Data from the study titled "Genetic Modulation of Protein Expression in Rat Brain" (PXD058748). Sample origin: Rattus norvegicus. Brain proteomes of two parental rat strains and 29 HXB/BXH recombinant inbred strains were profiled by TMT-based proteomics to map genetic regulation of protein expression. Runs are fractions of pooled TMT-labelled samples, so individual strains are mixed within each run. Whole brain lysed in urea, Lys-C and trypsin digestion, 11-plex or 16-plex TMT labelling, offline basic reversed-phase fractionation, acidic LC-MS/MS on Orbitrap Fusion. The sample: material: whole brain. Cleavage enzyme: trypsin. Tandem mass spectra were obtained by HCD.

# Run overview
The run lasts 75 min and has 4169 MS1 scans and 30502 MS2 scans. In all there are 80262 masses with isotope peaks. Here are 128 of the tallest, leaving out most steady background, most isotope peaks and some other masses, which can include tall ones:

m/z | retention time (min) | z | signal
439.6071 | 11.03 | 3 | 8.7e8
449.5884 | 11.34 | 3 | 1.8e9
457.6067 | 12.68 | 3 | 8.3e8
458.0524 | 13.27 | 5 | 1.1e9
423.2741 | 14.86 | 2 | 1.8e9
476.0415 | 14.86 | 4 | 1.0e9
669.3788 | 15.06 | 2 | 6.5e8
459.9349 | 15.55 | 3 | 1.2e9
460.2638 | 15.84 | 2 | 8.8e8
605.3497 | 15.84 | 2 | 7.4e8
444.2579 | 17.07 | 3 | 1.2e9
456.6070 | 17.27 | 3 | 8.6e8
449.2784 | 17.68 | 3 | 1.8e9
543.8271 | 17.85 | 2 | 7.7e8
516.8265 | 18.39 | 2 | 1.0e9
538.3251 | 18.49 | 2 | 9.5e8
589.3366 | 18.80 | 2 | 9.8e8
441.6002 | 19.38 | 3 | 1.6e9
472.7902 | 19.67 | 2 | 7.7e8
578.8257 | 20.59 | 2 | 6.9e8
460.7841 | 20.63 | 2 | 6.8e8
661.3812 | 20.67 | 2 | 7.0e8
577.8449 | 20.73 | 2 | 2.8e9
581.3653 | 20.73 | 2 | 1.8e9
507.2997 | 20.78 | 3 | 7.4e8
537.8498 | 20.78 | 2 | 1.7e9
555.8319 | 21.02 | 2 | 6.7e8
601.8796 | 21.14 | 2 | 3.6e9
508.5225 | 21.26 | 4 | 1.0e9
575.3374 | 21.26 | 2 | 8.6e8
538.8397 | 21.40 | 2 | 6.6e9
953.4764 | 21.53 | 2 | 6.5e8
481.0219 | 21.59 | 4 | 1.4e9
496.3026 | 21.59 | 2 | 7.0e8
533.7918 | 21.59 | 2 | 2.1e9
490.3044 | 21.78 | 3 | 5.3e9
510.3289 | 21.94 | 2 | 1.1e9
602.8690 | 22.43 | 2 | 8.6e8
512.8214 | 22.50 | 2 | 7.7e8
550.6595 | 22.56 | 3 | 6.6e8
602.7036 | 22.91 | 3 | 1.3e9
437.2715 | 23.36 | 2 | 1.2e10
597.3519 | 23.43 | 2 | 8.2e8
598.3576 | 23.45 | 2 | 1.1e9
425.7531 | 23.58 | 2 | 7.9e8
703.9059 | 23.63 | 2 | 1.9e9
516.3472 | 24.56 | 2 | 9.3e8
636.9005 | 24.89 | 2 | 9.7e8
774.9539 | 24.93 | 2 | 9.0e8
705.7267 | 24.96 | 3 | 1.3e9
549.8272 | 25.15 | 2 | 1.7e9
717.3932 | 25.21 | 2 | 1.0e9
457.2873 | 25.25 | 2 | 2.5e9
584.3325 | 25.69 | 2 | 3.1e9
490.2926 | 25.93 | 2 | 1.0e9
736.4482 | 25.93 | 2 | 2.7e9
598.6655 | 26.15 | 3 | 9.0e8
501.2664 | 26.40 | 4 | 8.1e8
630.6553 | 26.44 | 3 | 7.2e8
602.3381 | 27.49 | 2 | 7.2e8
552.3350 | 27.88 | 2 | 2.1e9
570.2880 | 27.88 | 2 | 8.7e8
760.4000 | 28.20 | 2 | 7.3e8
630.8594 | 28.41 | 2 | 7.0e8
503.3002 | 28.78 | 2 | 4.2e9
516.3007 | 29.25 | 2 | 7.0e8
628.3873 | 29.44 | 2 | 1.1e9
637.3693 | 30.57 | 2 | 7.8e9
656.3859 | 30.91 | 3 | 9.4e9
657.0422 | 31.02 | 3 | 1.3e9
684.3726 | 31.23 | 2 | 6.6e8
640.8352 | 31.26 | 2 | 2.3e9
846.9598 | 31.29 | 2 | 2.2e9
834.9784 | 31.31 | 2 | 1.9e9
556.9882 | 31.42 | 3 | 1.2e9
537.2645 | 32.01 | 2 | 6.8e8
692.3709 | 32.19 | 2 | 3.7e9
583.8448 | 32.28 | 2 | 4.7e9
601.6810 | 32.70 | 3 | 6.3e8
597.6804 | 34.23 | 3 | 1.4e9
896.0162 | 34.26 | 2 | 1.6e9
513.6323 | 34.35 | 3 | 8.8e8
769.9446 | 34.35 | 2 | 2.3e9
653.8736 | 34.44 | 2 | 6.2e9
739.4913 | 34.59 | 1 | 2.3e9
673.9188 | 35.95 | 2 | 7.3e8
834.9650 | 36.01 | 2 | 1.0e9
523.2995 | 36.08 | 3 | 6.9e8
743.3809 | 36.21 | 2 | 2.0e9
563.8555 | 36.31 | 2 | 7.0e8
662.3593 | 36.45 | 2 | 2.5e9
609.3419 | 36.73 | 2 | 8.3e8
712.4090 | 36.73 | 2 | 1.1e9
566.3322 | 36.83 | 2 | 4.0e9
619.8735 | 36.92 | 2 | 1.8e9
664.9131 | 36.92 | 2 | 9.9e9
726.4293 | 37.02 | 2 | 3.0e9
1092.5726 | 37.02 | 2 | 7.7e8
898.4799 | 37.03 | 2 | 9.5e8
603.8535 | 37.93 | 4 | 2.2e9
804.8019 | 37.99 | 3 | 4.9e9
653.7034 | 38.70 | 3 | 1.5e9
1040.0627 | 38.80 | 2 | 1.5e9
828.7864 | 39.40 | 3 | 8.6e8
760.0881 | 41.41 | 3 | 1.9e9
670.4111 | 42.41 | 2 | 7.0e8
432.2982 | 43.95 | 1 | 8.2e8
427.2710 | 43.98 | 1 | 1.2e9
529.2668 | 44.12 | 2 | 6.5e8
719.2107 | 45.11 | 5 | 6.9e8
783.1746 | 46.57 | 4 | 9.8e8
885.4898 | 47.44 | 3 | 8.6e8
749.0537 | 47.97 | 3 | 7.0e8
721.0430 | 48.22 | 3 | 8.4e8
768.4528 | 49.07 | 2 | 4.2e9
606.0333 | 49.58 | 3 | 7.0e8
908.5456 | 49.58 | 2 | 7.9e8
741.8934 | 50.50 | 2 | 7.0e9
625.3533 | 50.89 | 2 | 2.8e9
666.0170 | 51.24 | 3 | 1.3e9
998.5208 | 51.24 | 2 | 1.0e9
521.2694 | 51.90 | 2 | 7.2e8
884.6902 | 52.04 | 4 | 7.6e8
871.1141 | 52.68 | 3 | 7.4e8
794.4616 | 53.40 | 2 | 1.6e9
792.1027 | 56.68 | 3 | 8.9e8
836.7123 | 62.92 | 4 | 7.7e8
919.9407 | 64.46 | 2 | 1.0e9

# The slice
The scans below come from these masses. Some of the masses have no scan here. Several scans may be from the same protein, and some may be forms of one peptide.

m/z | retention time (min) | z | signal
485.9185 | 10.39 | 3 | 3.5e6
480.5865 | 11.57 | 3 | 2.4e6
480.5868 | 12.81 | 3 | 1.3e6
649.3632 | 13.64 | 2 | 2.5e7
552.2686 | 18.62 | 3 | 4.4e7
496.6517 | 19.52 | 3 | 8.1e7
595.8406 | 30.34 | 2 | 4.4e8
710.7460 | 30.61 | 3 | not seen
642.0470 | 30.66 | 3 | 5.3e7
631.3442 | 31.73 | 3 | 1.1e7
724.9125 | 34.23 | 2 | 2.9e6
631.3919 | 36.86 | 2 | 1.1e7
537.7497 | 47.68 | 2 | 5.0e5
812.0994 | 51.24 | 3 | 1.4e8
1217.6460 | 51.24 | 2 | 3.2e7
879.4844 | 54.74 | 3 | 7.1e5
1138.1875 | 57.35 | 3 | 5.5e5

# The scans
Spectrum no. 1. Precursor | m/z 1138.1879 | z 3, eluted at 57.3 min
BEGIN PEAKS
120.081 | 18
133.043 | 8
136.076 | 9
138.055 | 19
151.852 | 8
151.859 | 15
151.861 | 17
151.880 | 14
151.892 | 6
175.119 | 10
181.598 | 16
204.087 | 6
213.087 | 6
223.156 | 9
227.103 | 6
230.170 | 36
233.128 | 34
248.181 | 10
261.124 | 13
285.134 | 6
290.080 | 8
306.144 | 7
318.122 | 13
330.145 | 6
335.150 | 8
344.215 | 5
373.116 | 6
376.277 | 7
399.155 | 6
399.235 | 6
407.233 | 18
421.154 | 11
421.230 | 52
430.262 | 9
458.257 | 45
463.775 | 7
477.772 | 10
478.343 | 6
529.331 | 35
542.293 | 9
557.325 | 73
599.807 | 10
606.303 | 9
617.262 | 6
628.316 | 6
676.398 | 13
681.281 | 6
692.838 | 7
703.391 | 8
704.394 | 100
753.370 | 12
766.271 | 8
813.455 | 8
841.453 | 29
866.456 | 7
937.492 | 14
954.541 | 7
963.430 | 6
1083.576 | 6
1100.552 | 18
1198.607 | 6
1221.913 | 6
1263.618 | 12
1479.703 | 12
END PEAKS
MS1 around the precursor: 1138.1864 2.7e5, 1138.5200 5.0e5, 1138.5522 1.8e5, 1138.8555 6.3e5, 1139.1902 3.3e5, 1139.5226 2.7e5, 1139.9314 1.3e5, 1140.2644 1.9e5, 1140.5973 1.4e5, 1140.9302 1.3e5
Matched peaks: 175.119 y1+ | 335.150 y2+ | 606.303 y5+ | 753.370 y6+ | 866.456 y7+ | 937.492 y8+ | 1100.552 y9+ | 1263.618 y10+ | 1479.703 y12+ | 344.215 b1+ | 458.257 b2+ | 557.325 b3+ | 704.394 b4+ | 841.453 b5+ | 421.230 b5++ | 954.541 b6+ | 477.772 b6++ | 1083.576 b7+ | 542.293 b7++ | 1198.607 b8+ | 599.807 b8++ | 628.316 b9++ | 692.838 b10++ | 318.122 y2-NH3+ | 430.262 a2+ | 529.331 a3+ | 676.398 a4+ | 813.455 a5+ | 227.103 internal EP | 233.128 internal PY-CO | 261.124 internal PY | 285.134 internal FH | 290.080 internal C[Carbamidomethyl]E | 306.144 internal FGT | 421.154 internal PYC[Carbamidomethyl] | 766.271 internal PYC[Carbamidomethyl]ETD | 120.081 immonium F | 133.043 immonium C(cam) | 136.076 immonium Y | 230.170 tag ion
Peptide: [TMT6plex]-NNVFHLEDGEPYC[Carbamidomethyl]ETDYYALFGTIC[Carbamidomethyl]R (confident)
From: PDZ and LIM domain protein 5 (Pdlim5, Q62920)

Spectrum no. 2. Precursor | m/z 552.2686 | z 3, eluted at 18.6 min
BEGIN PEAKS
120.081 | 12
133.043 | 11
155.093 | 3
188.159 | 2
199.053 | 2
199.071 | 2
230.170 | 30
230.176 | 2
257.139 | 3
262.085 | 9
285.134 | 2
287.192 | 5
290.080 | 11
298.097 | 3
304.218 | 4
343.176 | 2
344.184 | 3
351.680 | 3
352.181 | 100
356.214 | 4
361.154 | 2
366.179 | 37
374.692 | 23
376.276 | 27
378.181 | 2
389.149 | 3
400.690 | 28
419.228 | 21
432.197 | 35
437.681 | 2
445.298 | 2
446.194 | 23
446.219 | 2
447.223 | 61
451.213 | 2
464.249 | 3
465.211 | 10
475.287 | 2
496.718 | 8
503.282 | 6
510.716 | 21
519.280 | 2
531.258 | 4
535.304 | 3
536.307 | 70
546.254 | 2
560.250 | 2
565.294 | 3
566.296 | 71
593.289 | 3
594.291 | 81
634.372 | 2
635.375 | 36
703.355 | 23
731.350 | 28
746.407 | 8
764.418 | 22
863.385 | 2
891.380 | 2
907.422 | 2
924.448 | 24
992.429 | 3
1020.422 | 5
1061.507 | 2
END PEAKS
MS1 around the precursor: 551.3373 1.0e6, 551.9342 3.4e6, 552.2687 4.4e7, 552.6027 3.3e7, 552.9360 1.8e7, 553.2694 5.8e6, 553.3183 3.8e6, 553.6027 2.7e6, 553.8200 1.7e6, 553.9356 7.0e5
Matched peaks: 376.276 y1+ | 536.307 y2+ | 635.375 y3+ | 764.418 y4+ | 924.448 y5+ | 1061.507 y6+ | 531.258 y6++ | 287.192 b1+ | 447.223 b2+ | 594.291 b3+ | 731.350 b4+ | 366.179 b4++ | 891.380 b5+ | 446.194 b5++ | 1020.422 b6+ | 510.716 b6++ | 560.250 b7++ | 519.280 y2-NH3+ | 746.407 y4-H2O+ | 907.422 y5-NH3+ | 419.228 a2+ | 566.296 a3+ | 703.355 a4+ | 863.385 a5+ | 992.429 a6+ | 257.139 internal FH-CO | 262.085 internal C[Carbamidomethyl]E-CO | 285.134 internal FH | 290.080 internal C[Carbamidomethyl]E | 298.097 internal HC[Carbamidomethyl] | 389.149 internal C[Carbamidomethyl]EV | 120.081 immonium F | 133.043 immonium C(cam) | 230.170 tag ion
Peptide: [TMT6plex]-GC[Carbamidomethyl]FHC[Carbamidomethyl]EVC[Carbamidomethyl]K[TMT6plex] (confident)
From: Lasp-2 (Nebl, A6JM82)

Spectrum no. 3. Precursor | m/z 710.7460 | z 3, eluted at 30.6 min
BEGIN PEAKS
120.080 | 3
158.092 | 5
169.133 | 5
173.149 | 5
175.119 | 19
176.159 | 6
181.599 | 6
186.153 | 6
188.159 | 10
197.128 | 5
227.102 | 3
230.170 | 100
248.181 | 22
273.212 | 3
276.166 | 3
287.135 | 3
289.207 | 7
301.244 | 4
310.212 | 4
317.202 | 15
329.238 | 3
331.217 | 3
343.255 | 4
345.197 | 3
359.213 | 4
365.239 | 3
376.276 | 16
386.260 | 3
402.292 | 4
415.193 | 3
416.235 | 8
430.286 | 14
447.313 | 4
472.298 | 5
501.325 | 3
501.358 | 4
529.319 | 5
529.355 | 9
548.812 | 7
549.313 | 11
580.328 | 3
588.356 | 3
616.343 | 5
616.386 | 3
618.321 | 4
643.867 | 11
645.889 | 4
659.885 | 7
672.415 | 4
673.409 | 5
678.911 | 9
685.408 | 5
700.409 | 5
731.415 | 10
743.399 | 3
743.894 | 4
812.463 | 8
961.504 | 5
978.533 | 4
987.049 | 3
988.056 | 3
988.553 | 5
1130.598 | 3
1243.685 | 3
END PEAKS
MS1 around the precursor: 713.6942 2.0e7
Matched peaks: 175.119 y1+ | 616.343 y5+ | 812.463 y7+ | 700.409 y10++ | 317.202 b1+ | 430.286 b2+ | 529.355 b3+ | 616.386 b4+ | 731.415 b5+ | 961.504 b7+ | 659.885 b8++ | 158.092 y1-NH3+ | 287.135 y2-NH3+ | 415.193 y3-NH3+ | 289.207 a1+ | 402.292 a2+ | 501.358 a3+ | 310.212 internal PVL | 588.356 internal TEK[TMT6plex] | 685.408 internal TEK[TMT6plex]P | 230.170 tag ion
Peptide: [TMT6plex]-SLVSDTEK[TMT6plex]PVLAQER (probable)
From: Nesprin-2 (Syne2, A0A8I5ZNW6)

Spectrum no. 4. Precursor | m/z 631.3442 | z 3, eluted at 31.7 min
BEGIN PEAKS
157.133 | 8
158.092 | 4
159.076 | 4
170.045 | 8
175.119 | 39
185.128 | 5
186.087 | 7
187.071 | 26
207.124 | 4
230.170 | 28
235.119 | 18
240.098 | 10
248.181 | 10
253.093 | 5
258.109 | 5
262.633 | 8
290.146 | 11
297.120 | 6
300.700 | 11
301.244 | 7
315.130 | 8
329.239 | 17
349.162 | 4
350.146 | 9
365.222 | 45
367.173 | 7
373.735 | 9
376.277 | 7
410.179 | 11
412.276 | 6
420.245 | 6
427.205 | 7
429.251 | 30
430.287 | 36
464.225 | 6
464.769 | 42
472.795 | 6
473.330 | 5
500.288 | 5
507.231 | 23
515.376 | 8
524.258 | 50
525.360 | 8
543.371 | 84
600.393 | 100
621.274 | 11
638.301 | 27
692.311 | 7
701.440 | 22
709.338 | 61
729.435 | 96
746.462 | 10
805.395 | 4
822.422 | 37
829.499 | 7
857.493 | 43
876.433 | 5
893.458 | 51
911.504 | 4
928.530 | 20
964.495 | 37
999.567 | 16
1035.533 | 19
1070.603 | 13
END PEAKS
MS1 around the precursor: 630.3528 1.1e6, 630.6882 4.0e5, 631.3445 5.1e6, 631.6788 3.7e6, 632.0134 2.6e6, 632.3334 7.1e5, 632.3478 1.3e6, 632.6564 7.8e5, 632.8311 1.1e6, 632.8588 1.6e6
Matched peaks: 175.119 y1+ | 290.146 y2+ | 427.205 y3+ | 524.258 y4+ | 262.633 y4++ | 638.301 y5+ | 709.338 y6+ | 822.422 y7+ | 893.458 y8+ | 964.495 y9+ | 1035.533 y10+ | 329.239 b1+ | 430.287 b2+ | 543.371 b3+ | 600.393 b4+ | 729.435 b5+ | 857.493 b6+ | 928.530 b7+ | 999.567 b8+ | 1070.603 b9+ | 158.092 y1-NH3+ | 410.179 y3-NH3+ | 507.231 y4-NH3+ | 621.274 y5-NH3+ | 692.311 y6-NH3+ | 805.395 y7-NH3+ | 876.433 y8-NH3+ | 412.276 b2-H2O+ | 525.360 b3-H2O+ | 911.504 b7-NH3+ | 301.244 a1+ | 515.376 a3+ | 701.440 a5+ | 829.499 a6+ | 157.133 internal AL-CO | 159.076 internal GE-CO | 185.128 internal AL | 186.087 internal AN | 187.071 internal GE | 207.124 internal PH-CO | 235.119 internal PH | 240.098 internal EQ-H2O | 253.093 internal HD | 258.109 internal EQ | 297.120 internal GEQ-H2O | 315.130 internal GEQ | 349.162 internal NPH | 350.146 internal PHD | 230.170 tag ion
Peptide: [TMT6plex]-VTLGEQAAALANPHDR (confident)
From: HECT and RLD domain containing E3 ubiquitin protein ligase family member 1 (Herc1, A0A0G2JTT6)

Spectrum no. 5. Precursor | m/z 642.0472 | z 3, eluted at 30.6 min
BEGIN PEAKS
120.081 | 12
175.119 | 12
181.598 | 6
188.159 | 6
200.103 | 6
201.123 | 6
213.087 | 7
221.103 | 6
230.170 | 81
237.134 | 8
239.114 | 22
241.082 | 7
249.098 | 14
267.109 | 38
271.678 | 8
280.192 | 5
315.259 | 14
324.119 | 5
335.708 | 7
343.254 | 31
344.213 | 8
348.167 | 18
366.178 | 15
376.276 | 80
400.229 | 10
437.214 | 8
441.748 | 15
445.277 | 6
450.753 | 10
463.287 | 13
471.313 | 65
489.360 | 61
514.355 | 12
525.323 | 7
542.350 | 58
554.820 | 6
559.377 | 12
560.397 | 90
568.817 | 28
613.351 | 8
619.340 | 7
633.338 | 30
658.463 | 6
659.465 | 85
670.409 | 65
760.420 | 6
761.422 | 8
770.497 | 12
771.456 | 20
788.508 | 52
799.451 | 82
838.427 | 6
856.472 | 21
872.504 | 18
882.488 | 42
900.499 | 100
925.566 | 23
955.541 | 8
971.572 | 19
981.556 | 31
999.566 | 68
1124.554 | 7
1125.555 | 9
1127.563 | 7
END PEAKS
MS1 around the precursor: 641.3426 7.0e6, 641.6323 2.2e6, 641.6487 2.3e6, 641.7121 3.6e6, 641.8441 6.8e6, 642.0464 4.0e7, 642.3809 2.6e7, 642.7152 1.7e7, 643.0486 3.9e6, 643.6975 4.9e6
Matched peaks: 376.276 y1+ | 489.360 y2+ | 560.397 y3+ | 659.465 y4+ | 788.508 y5+ | 925.566 y6+ | 463.287 y6++ | 343.254 b1+ | 471.313 b2+ | 542.350 b3+ | 670.409 b4+ | 799.451 b5+ | 900.499 b6+ | 999.566 b7+ | 568.817 b8++ | 633.338 b9++ | 770.497 y5-H2O+ | 525.323 b3-NH3+ | 882.488 b6-H2O+ | 981.556 b7-H2O+ | 315.259 a1+ | 514.355 a3+ | 771.456 a5+ | 872.504 a6+ | 971.572 a7+ | 200.103 internal QA | 201.123 internal TV | 237.134 internal VH | 239.114 internal HE-CO | 249.098 internal HE-H2O | 267.109 internal HE | 348.167 internal VHE-H2O | 366.178 internal VHE | 437.214 internal HEVA | 230.170 tag ion
Peptide: [TMT6plex]-LQAQETVHEVALK[TMT6plex] (confident)
From: Kinesin heavy chain isoform 5A (Kif5a, Q6QLM7)

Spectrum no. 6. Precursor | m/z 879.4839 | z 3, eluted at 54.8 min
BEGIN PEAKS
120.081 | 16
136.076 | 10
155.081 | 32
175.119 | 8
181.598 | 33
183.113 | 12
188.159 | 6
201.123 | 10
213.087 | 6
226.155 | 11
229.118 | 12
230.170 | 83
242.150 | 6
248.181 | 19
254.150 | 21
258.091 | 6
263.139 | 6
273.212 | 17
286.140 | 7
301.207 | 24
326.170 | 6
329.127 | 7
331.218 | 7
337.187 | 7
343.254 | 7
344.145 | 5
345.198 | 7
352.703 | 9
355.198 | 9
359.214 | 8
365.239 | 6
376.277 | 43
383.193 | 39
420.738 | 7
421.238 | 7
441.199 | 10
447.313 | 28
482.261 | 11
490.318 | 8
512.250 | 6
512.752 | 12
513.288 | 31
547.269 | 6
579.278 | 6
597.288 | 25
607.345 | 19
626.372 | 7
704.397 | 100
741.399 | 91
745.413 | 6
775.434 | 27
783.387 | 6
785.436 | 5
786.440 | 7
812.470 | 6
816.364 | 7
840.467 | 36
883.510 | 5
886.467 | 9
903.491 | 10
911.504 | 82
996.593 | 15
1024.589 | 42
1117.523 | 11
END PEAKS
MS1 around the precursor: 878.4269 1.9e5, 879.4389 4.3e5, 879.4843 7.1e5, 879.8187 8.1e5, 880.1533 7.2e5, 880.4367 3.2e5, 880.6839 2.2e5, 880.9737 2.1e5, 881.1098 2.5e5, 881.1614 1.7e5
Matched peaks: 376.277 y1+ | 447.313 y2+ | 607.345 y3+ | 704.397 y4+ | 352.703 y4++ | 775.434 y5+ | 903.491 y6+ | 301.207 b1+ | 513.288 b3+ | 626.372 b4+ | 741.399 b5+ | 840.467 b6+ | 911.504 b7+ | 1024.589 b8+ | 886.467 y6-NH3+ | 273.212 a1+ | 812.470 a6+ | 883.510 a7+ | 996.593 a8+ | 155.081 internal PG | 201.123 internal DL-CO | 213.087 internal PD | 229.118 internal DL | 242.150 internal IQ | 254.150 internal PGV | 258.091 internal PC[Carbamidomethyl] | 286.140 internal DVA | 326.170 internal PDL | 329.127 internal APC[Carbamidomethyl] | 344.145 internal DLD | 383.193 internal PGVE | 441.199 internal PDLD | 482.261 internal PGVEV | 597.288 internal PGVEVD | 230.170 tag ion
Peptide: [TMT6plex]-APDLDVALPGVEVDIQAPC[Carbamidomethyl]AK[TMT6plex] (confident)
From: AHNAK nucleoprotein 2 (Ahnak2, A0A8I6AAE1)

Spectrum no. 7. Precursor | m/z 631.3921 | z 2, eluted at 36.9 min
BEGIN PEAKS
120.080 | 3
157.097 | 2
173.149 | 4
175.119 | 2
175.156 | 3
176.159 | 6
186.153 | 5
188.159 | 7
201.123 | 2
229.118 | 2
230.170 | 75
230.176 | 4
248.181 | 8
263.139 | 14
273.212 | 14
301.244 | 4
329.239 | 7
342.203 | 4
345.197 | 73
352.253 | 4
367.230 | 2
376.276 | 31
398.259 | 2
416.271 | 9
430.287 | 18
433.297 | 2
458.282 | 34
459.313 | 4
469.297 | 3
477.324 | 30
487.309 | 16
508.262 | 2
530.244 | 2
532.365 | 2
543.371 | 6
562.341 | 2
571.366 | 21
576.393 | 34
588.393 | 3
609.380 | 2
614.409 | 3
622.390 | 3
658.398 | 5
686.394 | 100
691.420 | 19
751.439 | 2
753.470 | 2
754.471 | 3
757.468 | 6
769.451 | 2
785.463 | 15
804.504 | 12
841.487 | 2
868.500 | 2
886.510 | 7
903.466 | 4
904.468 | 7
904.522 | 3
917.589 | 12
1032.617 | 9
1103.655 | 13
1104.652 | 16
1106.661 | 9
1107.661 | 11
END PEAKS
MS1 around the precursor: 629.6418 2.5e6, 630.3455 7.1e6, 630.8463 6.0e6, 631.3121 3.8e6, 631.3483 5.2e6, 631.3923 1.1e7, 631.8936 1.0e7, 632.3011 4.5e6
Matched peaks: 376.276 y1+ | 477.324 y2+ | 576.393 y3+ | 691.420 y4+ | 804.504 y5+ | 917.589 y6+ | 345.197 b1+ | 458.282 b2+ | 571.366 b3+ | 686.394 b4+ | 785.463 b5+ | 886.510 b6+ | 459.313 y2-H2O+ | 868.500 b6-H2O+ | 430.287 a2+ | 543.371 a3+ | 658.398 a4+ | 757.468 a5+ | 622.390 precursor-H2O++ | 201.123 internal VT | 229.118 internal LD | 342.203 internal LLD | 230.170 tag ion
Peptide: [TMT6plex]-DLLDVTK[TMT6plex] (confident)
From: Kinesin heavy chain isoform 5A (Kif5a, Q6QLM7)

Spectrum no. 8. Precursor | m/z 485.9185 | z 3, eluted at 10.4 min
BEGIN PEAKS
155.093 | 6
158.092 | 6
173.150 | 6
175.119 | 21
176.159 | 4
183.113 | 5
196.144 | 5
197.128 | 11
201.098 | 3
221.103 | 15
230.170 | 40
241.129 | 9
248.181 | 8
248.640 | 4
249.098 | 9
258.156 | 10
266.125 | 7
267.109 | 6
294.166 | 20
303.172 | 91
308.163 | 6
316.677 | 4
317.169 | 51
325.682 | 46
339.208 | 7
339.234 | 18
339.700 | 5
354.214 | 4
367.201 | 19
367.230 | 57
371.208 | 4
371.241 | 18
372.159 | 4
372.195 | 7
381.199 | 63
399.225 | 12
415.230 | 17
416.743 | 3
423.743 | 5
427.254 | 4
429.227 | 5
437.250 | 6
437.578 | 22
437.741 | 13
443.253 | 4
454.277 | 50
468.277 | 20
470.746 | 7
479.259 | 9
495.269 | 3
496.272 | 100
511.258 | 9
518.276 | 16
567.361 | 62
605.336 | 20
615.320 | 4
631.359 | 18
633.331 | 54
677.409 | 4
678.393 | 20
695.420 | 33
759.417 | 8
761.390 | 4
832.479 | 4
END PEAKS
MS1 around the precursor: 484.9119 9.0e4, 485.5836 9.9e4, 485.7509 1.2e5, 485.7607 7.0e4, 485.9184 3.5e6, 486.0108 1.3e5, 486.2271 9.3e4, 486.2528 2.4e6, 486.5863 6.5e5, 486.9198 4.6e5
Matched peaks: 175.119 y1+ | 367.230 b1+ | 496.272 b2+ | 248.640 b2++ | 633.331 b3+ | 317.169 b3++ | 761.390 b4+ | 381.199 b4++ | 437.741 b5++ | 511.258 b6++ | 158.092 y1-NH3+ | 258.156 y2-CH4SO+ | 371.241 y3-CH4SO+ | 518.276 y4-CH4SO+ | 631.359 y5-CH4SO+ | 759.417 y6-CH4SO+ | 615.320 b3-H2O+ | 308.163 b3-H2O++ | 372.195 b4-H2O++ | 429.227 b5-NH3++ | 339.234 a1+ | 468.277 a2+ | 605.336 a3+ | 249.098 internal EH-H2O | 266.125 internal HQ | 267.109 internal EH | 230.170 tag ion
Peptide: [TMT6plex]-HEHQLM[Oxidation]LM[Oxidation]R (confident)
From: Paraspeckle component 1 (Pspc1, Q4KLH4)

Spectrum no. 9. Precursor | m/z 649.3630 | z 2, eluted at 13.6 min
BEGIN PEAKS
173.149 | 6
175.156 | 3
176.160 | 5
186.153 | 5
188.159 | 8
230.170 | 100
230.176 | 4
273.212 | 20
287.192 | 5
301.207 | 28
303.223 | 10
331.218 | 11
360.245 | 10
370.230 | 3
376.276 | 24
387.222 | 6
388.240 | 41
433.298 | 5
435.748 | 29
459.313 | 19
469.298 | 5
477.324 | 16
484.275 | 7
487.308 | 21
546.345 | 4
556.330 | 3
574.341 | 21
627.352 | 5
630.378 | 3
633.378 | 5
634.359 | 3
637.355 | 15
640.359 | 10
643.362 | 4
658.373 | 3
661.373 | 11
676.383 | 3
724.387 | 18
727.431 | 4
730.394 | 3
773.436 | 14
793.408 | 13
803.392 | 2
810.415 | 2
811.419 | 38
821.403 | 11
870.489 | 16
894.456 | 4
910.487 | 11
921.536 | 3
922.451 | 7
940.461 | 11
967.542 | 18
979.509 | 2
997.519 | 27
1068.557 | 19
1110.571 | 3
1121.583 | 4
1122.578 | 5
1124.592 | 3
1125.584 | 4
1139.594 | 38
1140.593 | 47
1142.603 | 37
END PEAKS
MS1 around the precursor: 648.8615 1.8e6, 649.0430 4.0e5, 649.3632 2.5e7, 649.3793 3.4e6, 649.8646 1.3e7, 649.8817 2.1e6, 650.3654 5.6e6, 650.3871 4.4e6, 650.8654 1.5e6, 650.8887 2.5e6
Matched peaks: 376.276 y1+ | 477.324 y2+ | 637.355 y3+ | 724.387 y4+ | 811.419 y5+ | 910.487 y6+ | 997.519 y7+ | 301.207 b1+ | 388.240 b2+ | 487.308 b3+ | 574.341 b4+ | 661.373 b5+ | 821.403 b6+ | 922.451 b7+ | 793.408 y5-H2O+ | 979.509 y7-H2O+ | 370.230 b2-H2O+ | 469.298 b3-H2O+ | 556.330 b4-H2O+ | 643.362 b5-H2O+ | 803.392 b6-H2O+ | 273.212 a1+ | 360.245 a2+ | 459.313 a3+ | 546.345 a4+ | 633.378 a5+ | 894.456 a7+ | 640.359 precursor-H2O++ | 230.170 tag ion
Peptide: [TMT6plex]-ASVSSC[Carbamidomethyl]TK[TMT6plex] (confident)
From: 2-oxoglutarate dehydrogenase-like, mitochondrial (Ogdhl, D3ZQD3)

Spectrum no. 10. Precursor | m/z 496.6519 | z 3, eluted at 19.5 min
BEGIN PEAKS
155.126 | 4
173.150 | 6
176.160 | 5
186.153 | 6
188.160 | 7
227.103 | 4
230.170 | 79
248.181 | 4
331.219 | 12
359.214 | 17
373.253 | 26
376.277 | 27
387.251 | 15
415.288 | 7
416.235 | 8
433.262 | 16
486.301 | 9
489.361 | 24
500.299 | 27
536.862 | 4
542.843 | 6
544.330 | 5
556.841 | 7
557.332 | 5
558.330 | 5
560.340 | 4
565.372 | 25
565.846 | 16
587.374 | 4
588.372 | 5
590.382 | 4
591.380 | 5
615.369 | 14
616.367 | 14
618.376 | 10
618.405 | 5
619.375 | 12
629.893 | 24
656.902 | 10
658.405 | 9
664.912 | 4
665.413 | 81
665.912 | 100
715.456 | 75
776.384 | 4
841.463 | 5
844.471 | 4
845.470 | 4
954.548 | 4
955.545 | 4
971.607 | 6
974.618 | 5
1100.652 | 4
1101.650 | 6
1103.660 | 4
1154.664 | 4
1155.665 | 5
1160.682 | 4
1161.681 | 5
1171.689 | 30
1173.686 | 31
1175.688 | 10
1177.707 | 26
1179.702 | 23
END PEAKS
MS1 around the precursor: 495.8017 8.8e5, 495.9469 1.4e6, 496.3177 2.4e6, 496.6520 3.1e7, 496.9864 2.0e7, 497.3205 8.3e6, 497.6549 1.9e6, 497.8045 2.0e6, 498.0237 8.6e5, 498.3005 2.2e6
Matched peaks: 376.277 y1+ | 489.361 y2+ | 618.405 y3+ | 715.456 y4+ | 536.862 y5++ | 565.372 y6++ | 359.214 b1+ | 416.235 b2+ | 387.251 b3++ | 500.299 b5++ | 556.841 b6++ | 331.219 a1+ | 230.170 tag ion
Peptide: [TMT6plex]-EGK[TMT6plex]PELK[TMT6plex] (confident)
From: Formin-binding protein 1 (Fnbp1, Q8R511)

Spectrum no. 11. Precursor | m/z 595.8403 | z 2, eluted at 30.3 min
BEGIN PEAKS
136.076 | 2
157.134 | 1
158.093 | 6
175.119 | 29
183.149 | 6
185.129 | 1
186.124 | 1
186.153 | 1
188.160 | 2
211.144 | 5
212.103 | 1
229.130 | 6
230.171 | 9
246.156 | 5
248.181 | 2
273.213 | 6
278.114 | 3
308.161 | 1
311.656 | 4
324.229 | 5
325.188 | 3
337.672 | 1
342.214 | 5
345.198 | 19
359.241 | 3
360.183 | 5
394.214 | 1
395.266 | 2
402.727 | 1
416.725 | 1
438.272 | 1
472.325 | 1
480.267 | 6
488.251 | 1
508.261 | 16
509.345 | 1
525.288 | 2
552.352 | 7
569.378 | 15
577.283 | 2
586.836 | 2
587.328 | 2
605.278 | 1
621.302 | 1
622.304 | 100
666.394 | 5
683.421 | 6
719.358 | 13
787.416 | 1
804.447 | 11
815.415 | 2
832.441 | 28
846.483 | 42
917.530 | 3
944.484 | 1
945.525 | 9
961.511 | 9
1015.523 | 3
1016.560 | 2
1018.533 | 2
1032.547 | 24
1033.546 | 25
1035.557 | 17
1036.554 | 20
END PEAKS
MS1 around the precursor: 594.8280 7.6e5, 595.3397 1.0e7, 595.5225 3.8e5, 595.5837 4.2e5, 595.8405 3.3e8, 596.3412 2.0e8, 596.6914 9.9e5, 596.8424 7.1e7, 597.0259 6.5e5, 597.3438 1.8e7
Matched peaks: 175.119 y1+ | 246.156 y2+ | 359.241 y3+ | 472.325 y4+ | 569.378 y5+ | 683.421 y6+ | 342.214 y6++ | 846.483 y7+ | 345.198 b1+ | 508.261 b2+ | 622.304 b3+ | 719.358 b4+ | 832.441 b5+ | 945.525 b6+ | 1016.560 b7+ | 158.093 y1-NH3+ | 229.130 y2-NH3+ | 552.352 y5-NH3+ | 666.394 y6-NH3+ | 605.278 b3-NH3+ | 815.415 b5-NH3+ | 480.267 a2+ | 804.447 a5+ | 917.530 a6+ | 586.836 precursor-H2O++ | 587.328 precursor-NH3++ | 157.134 internal LA-CO | 183.149 internal PL-CO | 185.129 internal LA | 211.144 internal PL | 212.103 internal NP | 278.114 internal YN | 324.229 internal PLL | 325.188 internal NPL | 395.266 internal PLLA | 438.272 internal NPLL | 488.251 internal YNPL | 136.076 immonium Y | 230.171 tag ion
Peptide: [TMT6plex]-DYNPLLAR (confident)
From: Microtubule-associated protein RP/EB family member 3 (Mapre3, Q5XIT1)

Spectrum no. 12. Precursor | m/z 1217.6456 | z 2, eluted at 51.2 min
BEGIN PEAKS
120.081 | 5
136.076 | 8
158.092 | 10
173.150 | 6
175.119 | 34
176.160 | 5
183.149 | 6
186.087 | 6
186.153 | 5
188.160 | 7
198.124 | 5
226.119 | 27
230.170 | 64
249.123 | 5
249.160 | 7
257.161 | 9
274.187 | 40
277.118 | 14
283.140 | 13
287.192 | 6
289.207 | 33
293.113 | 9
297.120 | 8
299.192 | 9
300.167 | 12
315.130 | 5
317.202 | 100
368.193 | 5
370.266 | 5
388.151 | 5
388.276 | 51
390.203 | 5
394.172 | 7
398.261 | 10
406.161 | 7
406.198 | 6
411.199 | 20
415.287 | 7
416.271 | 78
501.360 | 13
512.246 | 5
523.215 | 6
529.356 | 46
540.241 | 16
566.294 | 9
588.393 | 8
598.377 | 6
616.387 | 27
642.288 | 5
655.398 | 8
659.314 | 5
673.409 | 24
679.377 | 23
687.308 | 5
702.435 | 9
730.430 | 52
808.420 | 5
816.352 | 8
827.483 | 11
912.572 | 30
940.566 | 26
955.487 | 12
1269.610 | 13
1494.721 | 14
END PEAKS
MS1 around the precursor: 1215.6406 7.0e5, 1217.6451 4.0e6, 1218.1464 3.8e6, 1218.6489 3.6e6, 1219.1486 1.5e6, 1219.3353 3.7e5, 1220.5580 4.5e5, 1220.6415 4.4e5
Matched peaks: 175.119 y1+ | 274.187 y2+ | 566.294 y4+ | 679.377 y5+ | 808.420 y6+ | 955.487 y7+ | 1269.610 y10+ | 1494.721 y12+ | 317.202 b1+ | 416.271 b2+ | 529.356 b3+ | 616.387 b4+ | 673.409 b5+ | 730.430 b6+ | 827.483 b7+ | 940.566 b8+ | 158.092 y1-NH3+ | 257.161 y2-NH3+ | 398.261 b2-H2O+ | 598.377 b4-H2O+ | 655.398 b5-H2O+ | 289.207 a1+ | 388.276 a2+ | 501.360 a3+ | 588.393 a4+ | 702.435 a6+ | 912.572 a8+ | 186.087 internal QG | 198.124 internal PQ-CO | 226.119 internal PQ | 249.123 internal EF-CO | 277.118 internal EF | 283.140 internal PQG | 293.113 internal YE | 297.120 internal GQE-H2O | 315.130 internal GQE | 388.151 internal EFE-H2O | 390.203 internal FEL | 406.161 internal EFE | 406.198 internal ELY | 411.199 internal PQGQ | 540.241 internal PQGQE | 687.308 internal PQGQEF | 120.081 immonium F | 136.076 immonium Y | 230.170 tag ion
Peptide: [TMT6plex]-SVLSGGPLPQGQEFELYEVR (confident)
From: Carbonic anhydrase-related protein (Ca8, Q5PPN4)

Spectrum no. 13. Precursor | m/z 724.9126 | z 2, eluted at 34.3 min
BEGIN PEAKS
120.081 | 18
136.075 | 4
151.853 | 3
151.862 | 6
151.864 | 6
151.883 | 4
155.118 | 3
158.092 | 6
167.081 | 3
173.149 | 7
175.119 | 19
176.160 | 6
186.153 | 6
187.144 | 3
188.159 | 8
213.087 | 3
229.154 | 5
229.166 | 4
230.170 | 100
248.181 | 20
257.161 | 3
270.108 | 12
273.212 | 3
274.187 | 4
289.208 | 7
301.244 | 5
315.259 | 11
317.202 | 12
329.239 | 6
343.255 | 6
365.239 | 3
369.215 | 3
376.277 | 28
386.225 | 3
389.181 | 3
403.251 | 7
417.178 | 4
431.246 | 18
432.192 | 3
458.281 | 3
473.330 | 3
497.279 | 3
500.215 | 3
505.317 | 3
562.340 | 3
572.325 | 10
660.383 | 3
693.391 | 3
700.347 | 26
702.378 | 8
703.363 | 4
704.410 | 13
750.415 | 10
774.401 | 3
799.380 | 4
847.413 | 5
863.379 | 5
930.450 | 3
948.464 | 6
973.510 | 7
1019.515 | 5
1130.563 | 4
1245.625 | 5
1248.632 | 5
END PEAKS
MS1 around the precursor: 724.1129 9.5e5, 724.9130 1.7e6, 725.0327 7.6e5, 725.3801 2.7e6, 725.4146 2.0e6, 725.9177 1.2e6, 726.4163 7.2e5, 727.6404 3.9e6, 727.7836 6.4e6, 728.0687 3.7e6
Matched peaks: 376.277 y1+ | 505.317 y2+ | 562.340 y3+ | 343.255 b1+ | 572.325 b4+ | 703.363 b5+ | 774.401 b6+ | 315.259 a1+ | 230.170 tag ion
Peptide: [TMT6plex]-LGGDMALGEK[TMT6plex] (probable)
From: AHNAK nucleoprotein 2 (Ahnak2, A0A8I6AAE1)

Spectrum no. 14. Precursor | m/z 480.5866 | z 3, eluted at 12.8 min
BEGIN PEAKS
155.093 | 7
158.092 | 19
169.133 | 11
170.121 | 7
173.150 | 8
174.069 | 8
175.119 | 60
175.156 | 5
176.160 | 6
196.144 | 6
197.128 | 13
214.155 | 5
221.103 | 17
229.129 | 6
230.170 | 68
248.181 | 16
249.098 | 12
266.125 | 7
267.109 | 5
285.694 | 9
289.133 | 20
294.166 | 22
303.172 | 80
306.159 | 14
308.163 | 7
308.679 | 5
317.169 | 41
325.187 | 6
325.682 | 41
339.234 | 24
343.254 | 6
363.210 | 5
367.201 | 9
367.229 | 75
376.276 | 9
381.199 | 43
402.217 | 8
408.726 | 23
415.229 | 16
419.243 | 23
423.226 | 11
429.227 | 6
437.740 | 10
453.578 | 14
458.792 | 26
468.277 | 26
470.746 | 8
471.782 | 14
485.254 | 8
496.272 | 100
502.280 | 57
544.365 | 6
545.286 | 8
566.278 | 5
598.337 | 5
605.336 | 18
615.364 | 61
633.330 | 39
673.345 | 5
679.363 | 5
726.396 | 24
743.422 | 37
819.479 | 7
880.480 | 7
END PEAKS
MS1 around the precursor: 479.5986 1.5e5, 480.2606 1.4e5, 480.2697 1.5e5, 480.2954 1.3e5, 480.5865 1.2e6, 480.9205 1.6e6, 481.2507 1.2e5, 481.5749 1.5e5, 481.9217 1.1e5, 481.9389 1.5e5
Compared with scan 8, this peptide measures about 16.00 Da lighter. Shared peaks include scan 8's b1+, b2+, b3+, b3++, b4++, b5++ and y1+.
Matched peaks: 175.119 y1+ | 306.159 y2+ | 419.243 y3+ | 566.278 y4+ | 679.363 y5+ | 367.229 b1+ | 496.272 b2+ | 633.330 b3+ | 317.169 b3++ | 381.199 b4++ | 437.740 b5++ | 158.092 y1-NH3+ | 289.133 y2-NH3+ | 402.217 y3-NH3+ | 502.280 y4-CH4SO+ | 615.364 y5-CH4SO+ | 743.422 y6-CH4SO+ | 880.480 y7-CH4SO+ | 308.163 b3-H2O++ | 429.227 b5-NH3++ | 339.234 a1+ | 468.277 a2+ | 605.336 a3+ | 249.098 internal EH-H2O | 266.125 internal HQ | 267.109 internal EH | 230.170 tag ion
Peptide: [TMT6plex]-HEHQLM[Oxidation]LMR (confident)
From: Paraspeckle component 1 (Pspc1, Q4KLH4)

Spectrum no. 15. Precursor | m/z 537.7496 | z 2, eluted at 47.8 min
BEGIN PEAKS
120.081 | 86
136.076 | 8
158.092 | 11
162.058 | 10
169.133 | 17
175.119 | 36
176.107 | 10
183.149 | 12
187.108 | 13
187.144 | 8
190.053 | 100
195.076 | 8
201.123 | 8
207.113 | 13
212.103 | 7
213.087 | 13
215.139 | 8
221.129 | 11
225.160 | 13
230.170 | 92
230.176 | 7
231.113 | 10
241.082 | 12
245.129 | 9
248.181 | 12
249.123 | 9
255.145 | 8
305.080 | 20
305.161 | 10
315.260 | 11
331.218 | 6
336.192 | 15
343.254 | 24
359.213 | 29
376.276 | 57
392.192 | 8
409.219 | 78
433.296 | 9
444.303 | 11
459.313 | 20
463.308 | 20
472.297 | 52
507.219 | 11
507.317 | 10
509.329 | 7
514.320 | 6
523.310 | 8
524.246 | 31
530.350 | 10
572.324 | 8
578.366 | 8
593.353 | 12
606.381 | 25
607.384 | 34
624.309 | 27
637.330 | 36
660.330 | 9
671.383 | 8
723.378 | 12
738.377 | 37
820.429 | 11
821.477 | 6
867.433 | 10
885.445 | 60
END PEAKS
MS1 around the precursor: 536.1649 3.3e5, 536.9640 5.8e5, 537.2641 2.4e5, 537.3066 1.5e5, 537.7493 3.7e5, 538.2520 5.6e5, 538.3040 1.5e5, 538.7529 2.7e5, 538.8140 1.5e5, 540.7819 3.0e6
Matched peaks: 175.119 y1+ | 409.219 y3+ | 524.246 y4+ | 637.330 y5+ | 738.377 y6+ | 885.445 y7+ | 190.053 b1+ | 158.092 y1-NH3+ | 305.161 y2-NH3+ | 392.192 y3-NH3+ | 507.219 y4-NH3+ | 867.433 y7-H2O+ | 162.058 a1+ | 120.081 immonium F
Peptide: [Acetyl]-M[Oxidation]FTLDSFR (confident)
From: ATP-dependent RNA helicase DHX30 (Dhx30, Q5BJS0)

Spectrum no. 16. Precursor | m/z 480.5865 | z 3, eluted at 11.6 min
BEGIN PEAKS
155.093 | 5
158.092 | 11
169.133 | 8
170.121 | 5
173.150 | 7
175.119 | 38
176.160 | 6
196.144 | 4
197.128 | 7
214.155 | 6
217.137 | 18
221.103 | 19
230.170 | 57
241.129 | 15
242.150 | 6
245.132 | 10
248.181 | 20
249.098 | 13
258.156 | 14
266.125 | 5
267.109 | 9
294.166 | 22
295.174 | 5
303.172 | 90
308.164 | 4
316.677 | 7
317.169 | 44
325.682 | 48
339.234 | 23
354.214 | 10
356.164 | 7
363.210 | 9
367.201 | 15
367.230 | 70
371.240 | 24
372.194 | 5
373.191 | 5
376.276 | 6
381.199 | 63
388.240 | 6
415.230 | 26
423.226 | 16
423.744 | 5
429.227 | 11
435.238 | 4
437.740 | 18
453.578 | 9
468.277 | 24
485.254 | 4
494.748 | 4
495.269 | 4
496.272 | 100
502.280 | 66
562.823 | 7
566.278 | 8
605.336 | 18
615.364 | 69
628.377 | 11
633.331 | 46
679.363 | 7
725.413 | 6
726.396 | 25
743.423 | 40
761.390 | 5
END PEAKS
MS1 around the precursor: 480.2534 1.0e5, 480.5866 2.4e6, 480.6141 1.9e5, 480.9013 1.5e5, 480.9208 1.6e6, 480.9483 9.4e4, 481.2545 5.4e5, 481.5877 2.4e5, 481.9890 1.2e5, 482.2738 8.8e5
The same precursor as scan 14. A modification may sit on another residue here, which would move the fragments between the two sites. Shared peaks include scan 14's b2+, b3+, b3++, b4++, b5++, y1+, y4+ and y5+.
Matched peaks: 175.119 y1+ | 435.238 y3+ | 566.278 y4+ | 679.363 y5+ | 367.230 b1+ | 496.272 b2+ | 633.331 b3+ | 317.169 b3++ | 761.390 b4+ | 381.199 b4++ | 437.740 b5++ | 158.092 y1-NH3+ | 258.156 y2-CH4SO+ | 371.240 y3-CH4SO+ | 502.280 y4-CH4SO+ | 615.364 y5-CH4SO+ | 743.423 y6-CH4SO+ | 308.164 b3-H2O++ | 372.194 b4-H2O++ | 429.227 b5-NH3++ | 494.748 b6-NH3++ | 339.234 a1+ | 468.277 a2+ | 605.336 a3+ | 373.191 internal QLM | 230.170 tag ion
Peptide: [TMT6plex]-HEHQLMLM[Oxidation]R (likely) / [TMT6plex]-HEHQLM[Oxidation]LMR (unlikely)
Same sequence; the site is what is uncertain.
From: Paraspeckle component 1 (Pspc1, Q4KLH4)

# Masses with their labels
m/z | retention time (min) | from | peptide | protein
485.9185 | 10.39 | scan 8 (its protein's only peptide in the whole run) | [TMT6plex]-HEHQLM[Oxidation]LM[Oxidation]R | Pspc1 (rests on one peptide)
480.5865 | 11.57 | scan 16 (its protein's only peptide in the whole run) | [TMT6plex]-HEHQLMLM[Oxidation]R (site uncertain) | Pspc1 (rests on one peptide)
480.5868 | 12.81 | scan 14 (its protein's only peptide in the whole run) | [TMT6plex]-HEHQLM[Oxidation]LMR | Pspc1 (rests on one peptide)
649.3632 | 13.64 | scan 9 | [TMT6plex]-ASVSSC[Carbamidomethyl]TK[TMT6plex] | Ogdhl
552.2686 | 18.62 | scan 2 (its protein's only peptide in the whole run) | [TMT6plex]-GC[Carbamidomethyl]FHC[Carbamidomethyl]EVC[Carbamidomethyl]K[TMT6plex] | Nebl (rests on one peptide)
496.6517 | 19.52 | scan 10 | [TMT6plex]-EGK[TMT6plex]PELK[TMT6plex] | Fnbp1
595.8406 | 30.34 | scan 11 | [TMT6plex]-DYNPLLAR | Mapre3
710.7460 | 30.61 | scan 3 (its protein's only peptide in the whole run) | [TMT6plex]-SLVSDTEK[TMT6plex]PVLAQER | Syne2 (rests on one peptide)
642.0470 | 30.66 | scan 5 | [TMT6plex]-LQAQETVHEVALK[TMT6plex] | Kif5a
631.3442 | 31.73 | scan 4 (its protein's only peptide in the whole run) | [TMT6plex]-VTLGEQAAALANPHDR | Herc1 (rests on one peptide)
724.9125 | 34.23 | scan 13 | [TMT6plex]-LGGDMALGEK[TMT6plex] | Ahnak2
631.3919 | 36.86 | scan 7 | [TMT6plex]-DLLDVTK[TMT6plex] | Kif5a
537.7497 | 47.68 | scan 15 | [Acetyl]-M[Oxidation]FTLDSFR | Dhx30
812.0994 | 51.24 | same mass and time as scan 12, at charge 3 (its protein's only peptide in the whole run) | [TMT6plex]-SVLSGGPLPQGQEFELYEVR | Ca8 (rests on one peptide)
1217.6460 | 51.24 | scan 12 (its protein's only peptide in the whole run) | [TMT6plex]-SVLSGGPLPQGQEFELYEVR | Ca8 (rests on one peptide)
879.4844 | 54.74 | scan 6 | [TMT6plex]-APDLDVALPGVEVDIQAPC[Carbamidomethyl]AK[TMT6plex] | Ahnak2
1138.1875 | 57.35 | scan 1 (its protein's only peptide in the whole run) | [TMT6plex]-NNVFHLEDGEPYC[Carbamidomethyl]ETDYYALFGTIC[Carbamidomethyl]R | Pdlim5 (rests on one peptide)

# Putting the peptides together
- Scans 5 and 7: 2 peptides of Kinesin heavy chain isoform 5A (Kif5a, Q6QLM7). These scans cover residues 145-151 and 671-683 of its 1027 residues.
- Scans 6 and 13: 2 peptides of AHNAK nucleoprotein 2 (Ahnak2, A0A8I6AAE1). These scans cover residues 539-559 and 3806-3815 of its 7434 residues.